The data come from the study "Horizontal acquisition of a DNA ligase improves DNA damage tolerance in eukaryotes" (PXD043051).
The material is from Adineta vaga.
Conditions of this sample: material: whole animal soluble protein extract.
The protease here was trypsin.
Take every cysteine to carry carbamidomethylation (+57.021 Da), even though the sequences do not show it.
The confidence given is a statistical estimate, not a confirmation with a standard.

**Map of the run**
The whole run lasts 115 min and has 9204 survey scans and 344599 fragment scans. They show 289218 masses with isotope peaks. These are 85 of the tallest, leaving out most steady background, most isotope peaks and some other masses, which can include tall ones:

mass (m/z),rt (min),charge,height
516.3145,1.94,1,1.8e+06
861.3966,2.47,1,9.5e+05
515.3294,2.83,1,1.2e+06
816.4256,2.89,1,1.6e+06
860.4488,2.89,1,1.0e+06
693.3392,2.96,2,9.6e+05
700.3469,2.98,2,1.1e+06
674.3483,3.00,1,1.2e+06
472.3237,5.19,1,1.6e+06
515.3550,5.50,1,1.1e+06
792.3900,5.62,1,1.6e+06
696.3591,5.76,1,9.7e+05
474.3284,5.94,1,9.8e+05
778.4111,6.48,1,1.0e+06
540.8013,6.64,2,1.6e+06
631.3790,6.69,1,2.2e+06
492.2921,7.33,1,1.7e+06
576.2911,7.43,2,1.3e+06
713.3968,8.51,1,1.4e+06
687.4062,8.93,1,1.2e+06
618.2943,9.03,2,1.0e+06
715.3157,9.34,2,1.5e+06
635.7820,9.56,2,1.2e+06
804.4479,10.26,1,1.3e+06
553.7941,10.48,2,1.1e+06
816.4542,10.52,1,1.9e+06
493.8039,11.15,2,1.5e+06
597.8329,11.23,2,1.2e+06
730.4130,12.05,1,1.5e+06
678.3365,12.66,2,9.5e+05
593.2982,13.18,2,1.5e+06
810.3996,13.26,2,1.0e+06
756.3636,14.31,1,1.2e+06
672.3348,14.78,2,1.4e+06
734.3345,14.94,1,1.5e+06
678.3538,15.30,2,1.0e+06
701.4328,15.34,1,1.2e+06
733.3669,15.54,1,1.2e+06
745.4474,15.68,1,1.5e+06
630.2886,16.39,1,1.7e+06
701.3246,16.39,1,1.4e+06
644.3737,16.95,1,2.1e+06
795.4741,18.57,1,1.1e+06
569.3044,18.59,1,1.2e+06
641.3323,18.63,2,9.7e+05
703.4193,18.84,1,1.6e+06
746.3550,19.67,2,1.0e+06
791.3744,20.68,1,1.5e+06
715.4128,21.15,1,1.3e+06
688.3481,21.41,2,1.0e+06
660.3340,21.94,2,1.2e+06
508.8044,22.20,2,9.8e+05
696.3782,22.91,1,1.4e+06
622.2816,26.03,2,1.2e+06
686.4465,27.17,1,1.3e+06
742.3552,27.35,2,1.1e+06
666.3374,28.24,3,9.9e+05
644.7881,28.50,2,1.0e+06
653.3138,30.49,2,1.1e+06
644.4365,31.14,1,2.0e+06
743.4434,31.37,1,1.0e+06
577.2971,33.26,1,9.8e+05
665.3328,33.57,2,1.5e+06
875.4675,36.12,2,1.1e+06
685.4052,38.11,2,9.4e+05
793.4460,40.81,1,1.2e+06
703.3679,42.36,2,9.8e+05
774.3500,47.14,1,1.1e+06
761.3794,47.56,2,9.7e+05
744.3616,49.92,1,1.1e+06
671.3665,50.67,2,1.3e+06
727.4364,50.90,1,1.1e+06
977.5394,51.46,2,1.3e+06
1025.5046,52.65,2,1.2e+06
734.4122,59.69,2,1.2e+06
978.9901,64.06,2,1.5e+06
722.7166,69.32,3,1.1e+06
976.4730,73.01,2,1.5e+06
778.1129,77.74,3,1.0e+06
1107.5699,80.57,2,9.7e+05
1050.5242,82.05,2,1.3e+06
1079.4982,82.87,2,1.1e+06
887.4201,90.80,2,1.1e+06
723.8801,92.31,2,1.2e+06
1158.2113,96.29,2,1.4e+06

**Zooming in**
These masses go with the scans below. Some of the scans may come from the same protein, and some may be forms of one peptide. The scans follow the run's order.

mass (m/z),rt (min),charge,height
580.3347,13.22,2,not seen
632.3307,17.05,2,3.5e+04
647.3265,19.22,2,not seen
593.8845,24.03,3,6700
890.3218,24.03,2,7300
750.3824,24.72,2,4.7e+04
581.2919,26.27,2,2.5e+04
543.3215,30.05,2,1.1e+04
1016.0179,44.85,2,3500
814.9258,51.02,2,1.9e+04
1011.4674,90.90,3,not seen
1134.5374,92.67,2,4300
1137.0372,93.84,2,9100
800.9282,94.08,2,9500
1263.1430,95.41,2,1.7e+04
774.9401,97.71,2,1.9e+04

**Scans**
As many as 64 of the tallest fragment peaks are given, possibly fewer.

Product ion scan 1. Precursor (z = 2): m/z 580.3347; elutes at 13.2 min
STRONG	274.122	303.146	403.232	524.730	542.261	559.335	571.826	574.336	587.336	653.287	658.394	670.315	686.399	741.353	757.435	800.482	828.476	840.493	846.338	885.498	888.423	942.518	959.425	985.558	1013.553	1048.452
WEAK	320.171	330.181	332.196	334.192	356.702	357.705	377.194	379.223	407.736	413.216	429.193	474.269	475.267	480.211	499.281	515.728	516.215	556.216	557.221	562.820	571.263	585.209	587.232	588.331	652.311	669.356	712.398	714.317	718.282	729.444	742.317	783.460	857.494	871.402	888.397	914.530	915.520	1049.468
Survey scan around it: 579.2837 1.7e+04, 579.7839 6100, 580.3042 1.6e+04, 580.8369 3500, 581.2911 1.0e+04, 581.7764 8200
Match: YRGPIVAAGGAK
Confidence: 99%
Peak identities:
b2-17: 303.146
b2: 320.171
y4: 332.196
b3: 377.194
b7^2: 379.223
y5: 403.232
y6: 474.269
a5: 559.335
precursor-17^2: 571.826
b5: 587.336
b6: 686.399
a7: 729.444
b7: 757.435
a8: 800.482
b8: 828.476
y10: 840.493
b9: 885.498
a10: 914.530
b10: 942.518
a11: 985.558
b11: 1013.553

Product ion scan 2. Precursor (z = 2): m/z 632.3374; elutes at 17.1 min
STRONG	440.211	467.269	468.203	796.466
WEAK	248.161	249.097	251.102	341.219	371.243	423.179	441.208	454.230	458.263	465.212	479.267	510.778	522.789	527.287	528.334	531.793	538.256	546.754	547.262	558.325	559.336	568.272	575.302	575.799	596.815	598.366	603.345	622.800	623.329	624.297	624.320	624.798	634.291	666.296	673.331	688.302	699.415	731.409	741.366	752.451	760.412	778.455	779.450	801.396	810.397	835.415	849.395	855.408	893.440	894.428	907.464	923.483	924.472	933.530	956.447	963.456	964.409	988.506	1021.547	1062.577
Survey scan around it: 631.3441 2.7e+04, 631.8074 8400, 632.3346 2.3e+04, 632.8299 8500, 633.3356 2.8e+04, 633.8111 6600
Match: AMQHPTAGVPVR
Confidence: 99%
Peak identities:
y3: 371.243
a4: 440.211
y9-18^2: 458.263
y9^2: 467.269
b4: 468.203
y10-17^2: 522.789
y11^2: 596.815
y6: 598.366
precursor-18^2: 623.329
b6: 666.296
y7: 699.415
y8-18: 778.455
y8-17: 779.450
y8: 796.466
b9: 893.440
y9: 933.530

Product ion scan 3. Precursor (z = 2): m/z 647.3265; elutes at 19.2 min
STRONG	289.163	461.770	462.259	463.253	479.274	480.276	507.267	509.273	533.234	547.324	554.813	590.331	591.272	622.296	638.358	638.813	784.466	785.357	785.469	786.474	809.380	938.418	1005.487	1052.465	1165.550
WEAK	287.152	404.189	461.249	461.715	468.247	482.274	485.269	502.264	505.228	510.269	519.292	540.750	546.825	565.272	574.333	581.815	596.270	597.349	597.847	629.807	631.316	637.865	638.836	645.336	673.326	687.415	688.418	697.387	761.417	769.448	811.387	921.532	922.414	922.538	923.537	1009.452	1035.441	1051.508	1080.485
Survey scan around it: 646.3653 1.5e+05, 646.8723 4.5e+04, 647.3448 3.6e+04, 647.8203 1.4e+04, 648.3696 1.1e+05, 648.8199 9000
Match: KLNEYIEDNR
Confidence: 99%
Peak identities:
y2: 289.163
y3: 404.189
b4-17: 468.247
b4: 485.269
y4: 533.234
b5-17: 631.316
precursor-17^2: 638.813
b6: 761.417
y6: 809.380
y7: 938.418
b8: 1005.487
y8-17: 1035.441
y8: 1052.465
y9: 1165.550
Further peaks fit a co-eluting peptide: LAANHPLLTGQR/2 at m/z 645.87, with y4 461.249, b5 507.267, y5 574.333, y6 687.415, y7 784.466, y8 921.532

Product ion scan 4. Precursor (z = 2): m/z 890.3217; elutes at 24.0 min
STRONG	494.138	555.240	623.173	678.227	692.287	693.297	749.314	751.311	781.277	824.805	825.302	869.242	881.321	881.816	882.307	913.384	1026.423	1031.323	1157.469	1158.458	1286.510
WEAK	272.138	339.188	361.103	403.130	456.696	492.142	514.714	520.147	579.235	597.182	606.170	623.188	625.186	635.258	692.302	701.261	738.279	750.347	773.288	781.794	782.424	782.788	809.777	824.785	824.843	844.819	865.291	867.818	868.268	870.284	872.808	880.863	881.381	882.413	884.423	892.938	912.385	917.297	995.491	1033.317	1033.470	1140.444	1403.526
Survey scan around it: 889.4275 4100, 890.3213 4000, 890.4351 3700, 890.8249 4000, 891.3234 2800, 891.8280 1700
Match: MSCDEMNYGHGCYR
Confidence: 99%
Peak identities:
b3-18: 361.103
y7^2: 456.696
SCDE internal: 492.142
b4: 494.138
y4: 555.240
y9^2: 579.235
b5: 623.173
y5: 692.287
y11^2: 701.261
y6: 749.314
y12^2: 781.277
y13^2: 824.805
y13^2 isotope: 825.302
b7: 868.268
precursor-18^2: 881.321
precursor-17^2: 881.816
y7: 912.385
y8: 1026.423
b8: 1031.323
y9-17: 1140.444
y9: 1157.469
y10: 1286.510

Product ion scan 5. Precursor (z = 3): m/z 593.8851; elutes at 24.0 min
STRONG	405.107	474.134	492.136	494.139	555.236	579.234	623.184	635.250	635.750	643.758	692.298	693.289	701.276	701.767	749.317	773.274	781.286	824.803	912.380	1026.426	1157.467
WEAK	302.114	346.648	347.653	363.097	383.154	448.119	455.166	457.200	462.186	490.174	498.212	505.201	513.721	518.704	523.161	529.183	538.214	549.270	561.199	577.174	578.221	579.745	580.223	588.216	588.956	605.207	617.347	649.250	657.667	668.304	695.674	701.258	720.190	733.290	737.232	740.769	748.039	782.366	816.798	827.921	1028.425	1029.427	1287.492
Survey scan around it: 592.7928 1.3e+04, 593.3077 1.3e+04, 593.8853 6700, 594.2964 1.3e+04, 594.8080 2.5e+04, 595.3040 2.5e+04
The same neutral mass as scan 4, in a different charge state and at about the same time. The peaks in common include that scan's y6, y7, y8, y9, y9^2, y11^2, y12^2 and y13^2.
Match: MSCDEMNYGHGCYR
Confidence: 99%
Peak identities:
y5^2: 346.648
SCD internal: 363.097
CDE internal: 405.107
b4: 494.139
y3: 498.212
y8-17^2: 505.201
y8^2: 513.721
y4-17: 538.214
y4: 555.236
y9^2: 579.234
precursor-17^3: 588.216
b5: 623.184
y10-17^2: 635.250
y10-17^2 isotope: 635.750
y10^2: 643.758
y5: 692.298
y11^2: 701.276
y6: 749.317
y12^2: 781.286
y13^2: 824.803
y7: 912.380
y8: 1026.426
y9: 1157.467

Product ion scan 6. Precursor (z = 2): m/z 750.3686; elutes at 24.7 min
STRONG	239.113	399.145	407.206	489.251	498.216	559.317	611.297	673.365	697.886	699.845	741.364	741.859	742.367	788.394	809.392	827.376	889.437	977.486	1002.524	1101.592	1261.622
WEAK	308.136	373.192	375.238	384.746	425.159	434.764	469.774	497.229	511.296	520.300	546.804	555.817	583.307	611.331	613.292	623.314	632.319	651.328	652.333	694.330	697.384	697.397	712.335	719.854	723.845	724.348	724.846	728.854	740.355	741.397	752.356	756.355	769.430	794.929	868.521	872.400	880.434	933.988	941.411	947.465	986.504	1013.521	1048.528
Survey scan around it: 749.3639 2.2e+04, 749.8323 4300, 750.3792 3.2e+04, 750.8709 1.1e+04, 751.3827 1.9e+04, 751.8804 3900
Match: THCVITDNPSSIR
Confidence: 99%
Peak identities:
b2: 239.113
CVI internal: 373.192
y3: 375.238
b3: 399.145
b4: 498.216
y5: 559.317
a5: 583.307
b5: 611.297
y6: 673.365
b6-18: 694.330
y12^2: 699.845
precursor-18^2: 741.364
precursor-17^2: 741.859
precursor-17^2 isotope: 742.367
y7: 788.394
b7: 827.376
y8-17: 872.400
y8: 889.437
b8: 941.411
y9: 1002.524
y10: 1101.592
y11: 1261.622

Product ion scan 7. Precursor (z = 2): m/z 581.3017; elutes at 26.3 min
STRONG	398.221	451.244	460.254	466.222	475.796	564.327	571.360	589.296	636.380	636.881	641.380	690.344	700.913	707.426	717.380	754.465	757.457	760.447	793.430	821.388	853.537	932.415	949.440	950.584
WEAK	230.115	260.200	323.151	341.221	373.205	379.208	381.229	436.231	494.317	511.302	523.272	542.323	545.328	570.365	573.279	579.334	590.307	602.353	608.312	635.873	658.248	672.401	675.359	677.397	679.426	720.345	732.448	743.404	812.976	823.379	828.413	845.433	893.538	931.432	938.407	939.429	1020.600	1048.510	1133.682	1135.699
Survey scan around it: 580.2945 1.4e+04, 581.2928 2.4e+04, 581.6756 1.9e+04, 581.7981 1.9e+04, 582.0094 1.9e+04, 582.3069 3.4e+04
Match: IVQMTEGEVR
Confidence: 99%
Peak identities:
b3: 341.221
y4: 460.254
y8-18^2: 466.222
y5: 589.296
y6: 690.344
y7: 821.388
y8-18: 931.432
y8-17: 932.415
y8: 949.440
y9: 1048.510
Further peaks fit a co-eluting peptide: TQIGAHGKPVIFLHPK/3 at m/z 581.68, with b2 230.115, y3 381.229, y5 641.380, y6 754.465, b8 793.430, y7 853.537, y8 950.584, y10 1135.699

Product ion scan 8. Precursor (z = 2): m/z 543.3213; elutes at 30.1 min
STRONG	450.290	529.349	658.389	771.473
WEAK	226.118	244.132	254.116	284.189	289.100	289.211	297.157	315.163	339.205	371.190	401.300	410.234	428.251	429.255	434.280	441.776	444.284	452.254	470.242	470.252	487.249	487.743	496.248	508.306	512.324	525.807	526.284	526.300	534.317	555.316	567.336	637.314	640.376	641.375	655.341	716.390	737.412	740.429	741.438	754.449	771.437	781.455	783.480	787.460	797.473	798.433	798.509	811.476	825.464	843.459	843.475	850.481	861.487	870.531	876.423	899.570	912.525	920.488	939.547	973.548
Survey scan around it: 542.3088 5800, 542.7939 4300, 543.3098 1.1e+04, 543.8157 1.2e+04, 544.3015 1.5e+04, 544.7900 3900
Match: ADKIEQLIR
Confidence: 99%
Peak identities:
DK internal: 244.132
b3-18: 297.157
b3: 315.163
IEQ internal: 371.190
b4-18: 410.234
b4: 428.251
y7-17^2: 441.776
y7^2: 450.290
y4-17: 512.324
y4: 529.349
precursor-18^2: 534.317
y5-18: 640.376
y5: 658.389
y6-17: 754.449
y6: 771.473
b7: 798.433
y7: 899.570

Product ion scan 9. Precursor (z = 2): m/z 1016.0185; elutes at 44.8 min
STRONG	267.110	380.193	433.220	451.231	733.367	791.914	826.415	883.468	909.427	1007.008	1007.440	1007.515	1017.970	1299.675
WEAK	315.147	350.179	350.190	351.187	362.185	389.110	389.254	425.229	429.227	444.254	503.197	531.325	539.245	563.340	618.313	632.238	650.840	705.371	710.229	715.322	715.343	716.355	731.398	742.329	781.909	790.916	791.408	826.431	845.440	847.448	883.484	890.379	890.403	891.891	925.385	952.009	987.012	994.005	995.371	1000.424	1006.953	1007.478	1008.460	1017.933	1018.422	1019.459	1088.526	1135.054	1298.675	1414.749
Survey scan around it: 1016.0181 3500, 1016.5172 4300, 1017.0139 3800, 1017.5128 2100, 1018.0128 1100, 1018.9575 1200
Match: EHLAPNAPQEVNINDTIR
Confidence: 90%
Peak identities:
b2: 267.110
b3-18: 362.185
b3: 380.193
y3: 389.254
b4-18: 433.220
b4: 451.231
y5: 618.313
a7: 705.371
b7-18: 715.343
y6: 731.398
b7: 733.367
y14-18^2: 781.909
y14^2: 790.916
y15^2: 826.431
y7: 845.440
precursor-18^2: 1007.008
precursor-17^2: 1007.515
y11: 1298.675
y11 isotope: 1299.675

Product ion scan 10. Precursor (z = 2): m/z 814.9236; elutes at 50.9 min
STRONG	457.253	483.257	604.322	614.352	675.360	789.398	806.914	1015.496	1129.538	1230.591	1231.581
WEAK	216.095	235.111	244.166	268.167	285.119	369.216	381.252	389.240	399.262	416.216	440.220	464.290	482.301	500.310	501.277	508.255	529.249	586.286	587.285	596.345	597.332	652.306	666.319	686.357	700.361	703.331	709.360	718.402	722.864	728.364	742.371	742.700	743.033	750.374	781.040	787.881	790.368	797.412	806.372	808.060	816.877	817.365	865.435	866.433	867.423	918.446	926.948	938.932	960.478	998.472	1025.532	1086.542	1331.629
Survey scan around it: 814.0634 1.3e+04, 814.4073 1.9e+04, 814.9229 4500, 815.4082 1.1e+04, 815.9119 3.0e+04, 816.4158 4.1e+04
Match: IAITTNPENAFPGQR
Confidence: 99%
Peak identities:
b4-18: 381.252
b4: 399.262
y4-17: 440.220
y4: 457.253
b5-18: 482.301
b5: 500.310
y9^2: 508.255
b6-18: 596.345
b6-17: 597.332
y5: 604.322
b6: 614.352
y12^2: 666.319
y6: 675.360
y13^2: 722.864
y7: 789.398
y8: 918.446
y9-17: 998.472
y9: 1015.496
b10: 1025.532
y10: 1129.538
y11: 1230.591
y12: 1331.629

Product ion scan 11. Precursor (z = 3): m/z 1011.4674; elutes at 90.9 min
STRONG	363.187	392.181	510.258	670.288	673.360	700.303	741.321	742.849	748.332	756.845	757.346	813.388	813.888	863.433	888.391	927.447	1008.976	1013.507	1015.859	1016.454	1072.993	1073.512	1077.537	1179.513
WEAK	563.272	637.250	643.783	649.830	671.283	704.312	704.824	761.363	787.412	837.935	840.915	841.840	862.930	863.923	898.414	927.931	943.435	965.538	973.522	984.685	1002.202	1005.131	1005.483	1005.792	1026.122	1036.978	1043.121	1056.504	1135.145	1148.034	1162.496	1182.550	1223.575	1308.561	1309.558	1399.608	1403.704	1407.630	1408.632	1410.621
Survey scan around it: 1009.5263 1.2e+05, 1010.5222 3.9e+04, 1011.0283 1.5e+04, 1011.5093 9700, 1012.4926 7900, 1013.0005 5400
Match: SEQEYKEYLDNLLVEYQFACFSEK
Confidence: 99%
Peak identities:
y3: 363.187
YLD internal: 392.181
y4: 510.258
b5: 637.250
y5: 670.288
b11^2: 700.303
y11^2: 704.312
y6: 741.321
b12-17^2: 748.332
b12^2: 756.845
b12^2 isotope: 757.346
b13^2: 813.388
b13^2 isotope: 813.888
b14^2: 862.930
y7: 888.391
b15^2: 927.447
precursor-18^3: 1005.483
precursor-17^3: 1005.792
b16^2: 1008.976
y8: 1016.454
b17^2: 1072.993
y9-17: 1162.496
y9: 1179.513
y10: 1308.561
y10 isotope: 1309.558
b11: 1399.608
y11: 1407.630
y22^2: 1408.632

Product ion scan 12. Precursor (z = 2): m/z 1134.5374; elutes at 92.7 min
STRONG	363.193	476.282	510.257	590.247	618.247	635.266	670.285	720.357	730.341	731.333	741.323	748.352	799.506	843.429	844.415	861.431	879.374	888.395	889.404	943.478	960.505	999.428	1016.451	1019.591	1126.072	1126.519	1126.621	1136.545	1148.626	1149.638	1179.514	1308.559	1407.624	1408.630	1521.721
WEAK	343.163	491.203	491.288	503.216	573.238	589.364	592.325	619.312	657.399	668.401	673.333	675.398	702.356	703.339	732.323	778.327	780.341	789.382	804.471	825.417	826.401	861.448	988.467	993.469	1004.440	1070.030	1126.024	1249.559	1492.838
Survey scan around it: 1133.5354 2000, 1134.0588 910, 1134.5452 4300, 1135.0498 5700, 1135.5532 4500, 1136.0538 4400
Against scan 11, this peptide measures about 764.32 Da lighter. The peaks in common include that scan's y4, y5, y6, y7, y8, y9, y10 and y11.
Match: EYLDNLLVEYQFACFSEK
Confidence: 99%
Peak identities:
LDN internal: 343.163
y3: 363.193
b4-18: 503.216
y4: 510.257
b5-17: 618.247
b5: 635.266
y5: 670.285
a6: 720.357
b6-18: 730.341
b6-17: 731.333
y6: 741.323
b6: 748.352
b7-18: 843.429
b7-17: 844.415
b7: 861.431
y7: 888.395
b8-17: 943.478
b8: 960.505
y16^2: 988.467
y8-17: 999.428
y8: 1016.451
precursor-17^2: 1126.024
precursor-17^2 isotope: 1126.519
y9: 1179.514
y10: 1308.559
y11: 1407.624
y11 isotope: 1408.630

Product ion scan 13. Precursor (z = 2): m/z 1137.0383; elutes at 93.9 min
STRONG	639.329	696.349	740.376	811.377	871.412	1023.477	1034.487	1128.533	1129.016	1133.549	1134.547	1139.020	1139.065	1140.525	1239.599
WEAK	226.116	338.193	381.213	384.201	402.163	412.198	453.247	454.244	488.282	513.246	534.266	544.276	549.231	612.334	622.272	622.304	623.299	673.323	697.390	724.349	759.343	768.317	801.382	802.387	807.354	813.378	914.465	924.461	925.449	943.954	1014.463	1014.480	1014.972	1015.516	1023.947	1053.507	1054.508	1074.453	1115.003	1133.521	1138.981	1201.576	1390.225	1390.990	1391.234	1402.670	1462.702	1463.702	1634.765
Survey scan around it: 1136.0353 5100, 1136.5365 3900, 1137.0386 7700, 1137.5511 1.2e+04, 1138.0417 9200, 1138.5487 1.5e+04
Match: LNPQWTMYVSEIDPFNYR
Confidence: 99%
Peak identities:
PQW internal: 412.198
b4: 453.247
PQWT internal: 513.246
b5-17: 622.304
b5: 639.329
y5: 696.349
b6: 740.376
PQWTMY internal: 807.354
y6: 811.377
b7: 871.412
y7: 924.461
y16-18^2: 1014.463
y16-17^2: 1014.972
y16^2: 1023.477
b8: 1034.487
y8: 1053.507
precursor-17^2: 1128.533
b9: 1133.549
b9 isotope: 1134.547
y9: 1140.525
y10: 1239.599
y11: 1402.670
b12: 1462.702
b12 isotope: 1463.702
y13: 1634.765

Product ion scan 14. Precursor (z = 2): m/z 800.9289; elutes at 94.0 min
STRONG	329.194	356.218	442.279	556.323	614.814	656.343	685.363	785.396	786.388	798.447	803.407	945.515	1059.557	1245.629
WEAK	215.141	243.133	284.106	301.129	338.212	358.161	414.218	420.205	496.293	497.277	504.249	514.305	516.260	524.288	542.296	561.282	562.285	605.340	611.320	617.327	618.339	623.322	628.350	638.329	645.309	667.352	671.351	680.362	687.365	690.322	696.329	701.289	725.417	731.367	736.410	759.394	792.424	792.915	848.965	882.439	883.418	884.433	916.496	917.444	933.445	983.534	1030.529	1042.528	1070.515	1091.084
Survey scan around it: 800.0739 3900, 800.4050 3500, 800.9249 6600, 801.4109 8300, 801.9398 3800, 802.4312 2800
Match: ELLWNFLENIPGR
Confidence: 99%
Peak identities:
a2: 215.141
b2: 243.133
WN internal: 301.129
y3: 329.194
b3-18: 338.212
b3: 356.218
y4: 442.279
NFLE internal: 504.249
a4: 514.305
b4-18: 524.288
b4: 542.296
y5: 556.323
LWNF internal: 561.282
y10-17^2: 614.814
y10^2: 623.322
a5: 628.350
b5-18: 638.329
b5: 656.343
y6-18: 667.352
y11-17^2: 671.351
y6: 685.363
y12^2: 736.410
b6-18: 785.396
b6-17: 786.388
precursor-17^2: 792.424
y7: 798.447
b6: 803.407
b7: 916.496
y8: 945.515
y9-17: 1042.528
y9: 1059.557
y10: 1245.629

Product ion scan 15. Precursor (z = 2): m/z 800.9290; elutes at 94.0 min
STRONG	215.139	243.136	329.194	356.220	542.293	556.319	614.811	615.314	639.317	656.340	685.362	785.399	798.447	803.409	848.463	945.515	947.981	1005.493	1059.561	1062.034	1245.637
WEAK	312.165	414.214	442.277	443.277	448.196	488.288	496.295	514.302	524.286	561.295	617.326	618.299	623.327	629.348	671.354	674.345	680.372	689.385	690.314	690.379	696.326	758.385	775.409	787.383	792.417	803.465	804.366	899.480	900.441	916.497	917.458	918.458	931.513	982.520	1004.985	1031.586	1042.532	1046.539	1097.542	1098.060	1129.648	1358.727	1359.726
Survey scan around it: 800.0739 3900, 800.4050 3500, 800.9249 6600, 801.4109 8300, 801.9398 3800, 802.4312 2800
Same precursor as scan 14 and at about the same time. The peaks in common include scan 14's y4, y5, y6, y7, y8, y9, y10 and y10^2.
Match: ELLWNFLENIPGR
Confidence: 99%
Peak identities:
a2: 215.139
b2: 243.136
y3-17: 312.165
y3: 329.194
b3: 356.220
LWN internal: 414.214
y4: 442.277
WNF internal: 448.196
a4: 514.302
b4-18: 524.286
b4: 542.293
y5: 556.319
y10-17^2: 614.811
y10-17^2 isotope: 615.314
y10^2: 623.327
b5-17: 639.317
b5: 656.340
y11-17^2: 671.354
y6: 685.362
a6: 775.409
b6-18: 785.399
precursor-17^2: 792.417
y7: 798.447
b6: 803.409
b7: 916.497
y8: 945.515
y9-17: 1042.532
y9: 1059.561
y10: 1245.637
y11: 1358.727
y11 isotope: 1359.726

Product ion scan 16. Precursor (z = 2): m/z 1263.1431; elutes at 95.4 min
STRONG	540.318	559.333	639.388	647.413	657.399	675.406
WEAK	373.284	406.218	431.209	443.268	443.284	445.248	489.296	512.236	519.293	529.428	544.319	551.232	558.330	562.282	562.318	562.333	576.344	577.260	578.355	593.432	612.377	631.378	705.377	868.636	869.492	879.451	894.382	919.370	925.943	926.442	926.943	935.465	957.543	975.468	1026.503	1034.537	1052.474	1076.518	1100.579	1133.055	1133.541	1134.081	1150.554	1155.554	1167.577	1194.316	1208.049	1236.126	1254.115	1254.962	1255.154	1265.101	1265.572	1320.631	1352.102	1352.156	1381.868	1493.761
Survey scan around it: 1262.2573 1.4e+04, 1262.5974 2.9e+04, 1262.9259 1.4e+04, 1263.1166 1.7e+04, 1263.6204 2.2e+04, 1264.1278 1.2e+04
Match: LFLTTVPNAFTGNDVTEWIMQK
Confidence: 99%
Peak identities:
y3: 406.218
WIM internal: 431.209
y4: 519.293
b5-18: 558.330
b5: 576.344
a6: 647.413
b6-18: 657.399
b6: 675.406
y5: 705.377
b8-17: 869.492
y16^2: 925.943
y16^2 isotope: 926.442
y16^2 2nd isotope: 926.943
y7: 935.465
b9: 957.543
y17^2: 975.468
y8: 1034.537
y19^2: 1076.518
y20^2: 1133.055
precursor-18^2: 1254.115
y11: 1320.631

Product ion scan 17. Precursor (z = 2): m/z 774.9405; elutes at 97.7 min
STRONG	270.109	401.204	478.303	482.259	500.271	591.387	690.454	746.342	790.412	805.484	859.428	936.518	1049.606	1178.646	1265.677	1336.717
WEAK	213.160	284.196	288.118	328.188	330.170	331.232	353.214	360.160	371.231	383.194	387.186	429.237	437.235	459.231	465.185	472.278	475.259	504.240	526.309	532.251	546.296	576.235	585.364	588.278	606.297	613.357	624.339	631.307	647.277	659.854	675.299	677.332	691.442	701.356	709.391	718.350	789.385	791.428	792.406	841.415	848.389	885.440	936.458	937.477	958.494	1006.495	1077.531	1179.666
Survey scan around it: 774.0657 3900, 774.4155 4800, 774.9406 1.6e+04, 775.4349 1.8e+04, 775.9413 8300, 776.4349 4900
Match: IVASELMDVLFAIK
Confidence: 99%
Peak identities:
b2: 213.160
ASE-18 internal: 270.109
b3: 284.196
ASE internal: 288.118
DVL internal: 328.188
y3: 331.232
b4-18: 353.214
LMD internal: 360.160
b4: 371.231
VASE internal: 387.186
ASEL internal: 401.204
a5: 472.278
y4: 478.303
b5-18: 482.259
b5: 500.271
a6: 585.364
y5: 591.387
b6: 613.357
y11-18^2: 624.339
y12-18^2: 659.854
y6: 690.454
y13-18^2: 709.391
y7: 805.484
b8-18: 841.415
b8: 859.428
y8: 936.518
b9: 958.494
y9: 1049.606
y10: 1178.646
y11: 1265.677
y12: 1336.717

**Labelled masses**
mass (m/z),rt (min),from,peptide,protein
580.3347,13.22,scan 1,YRGPIVAAGGAK,Protein unc-45 homolog B (A0A814CMV4)
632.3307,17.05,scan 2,AMQHPTAGVPVR,Regulator of G-protein signaling 7 (A0A814E0K9)
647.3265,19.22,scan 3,KLNEYIEDNR,Protein unc-45 homolog B (A0A814CMV4)
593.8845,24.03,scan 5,MSCDEMNYGHGCYR,Cytochrome c oxidase assembly factor 7 (A0A814U8D9)
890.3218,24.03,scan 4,MSCDEMNYGHGCYR,Cytochrome c oxidase assembly factor 7 (A0A814U8D9)
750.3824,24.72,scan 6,THCVITDNPSSIR,a variant or close relative of DNA ligase 4 (A0A819AMJ7)
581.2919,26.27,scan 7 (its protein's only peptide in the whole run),IVQMTEGEVR,Serine/threonine-protein phosphatase (A0A813SKX2) (rests on one peptide)
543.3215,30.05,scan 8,ADKIEQLIR,a variant or close relative of DNA ligase 4 (A0A819AMJ7)
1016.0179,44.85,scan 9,EHLAPNAPQEVNINDTIR,Regulator of G-protein signaling 7 (A0A814E0K9)
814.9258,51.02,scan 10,IAITTNPENAFPGQR,Protein unc-45 homolog B (A0A814CMV4)
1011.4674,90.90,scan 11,SEQEYKEYLDNLLVEYQFACFSEK,Cytochrome c oxidase assembly factor 7 (A0A814U8D9)
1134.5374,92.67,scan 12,EYLDNLLVEYQFACFSEK,Cytochrome c oxidase assembly factor 7 (A0A814U8D9)
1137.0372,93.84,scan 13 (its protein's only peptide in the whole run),LNPQWTMYVSEIDPFNYR,U6 small nuclear RNA (adenine-(43)-N(6))-methyltransferase (A0A815ISI7) (rests on one peptide)
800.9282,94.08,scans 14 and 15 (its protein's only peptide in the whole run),ELLWNFLENIPGR,Phytanoyl-CoA dioxygenase (A0A819N9F7) (rests on one peptide)
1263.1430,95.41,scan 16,LFLTTVPNAFTGNDVTEWIMQK,Regulator of G-protein signaling 7 (A0A814E0K9)
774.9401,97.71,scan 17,IVASELMDVLFAIK,Protein unc-45 homolog B (A0A814CMV4)

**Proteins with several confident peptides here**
- Scans 1, 3, 10 and 17: 4 peptides of Protein unc-45 homolog B (EDS130_LOCUS1315, A0A814CMV4, Adineta ricciae). These scans cover residues 673-684, 708-722, 859-868 and 917-930 of its 975 residues.
- Scans 2, 9 and 16: 3 peptides of Regulator of G-protein signaling 7 (XAT740_LOCUS11204, A0A814E0K9, Adineta ricciae). These scans cover residues 27-38, 42-63 and 371-388 of its 525 residues.
- Scans 4, 5, 11 and 12: 3 peptides of Cytochrome c oxidase assembly factor 7 (XAT740_LOCUS21985, A0A814U8D9, Adineta ricciae). These scans cover residues 8-31 and 59-72 of its 229 residues.
- Scans 6 and 8: 2 peptides of DNA ligase 4 (KXQ929_LOCUS16236, A0A819AMJ7, Adineta steineri) or of its close relatives.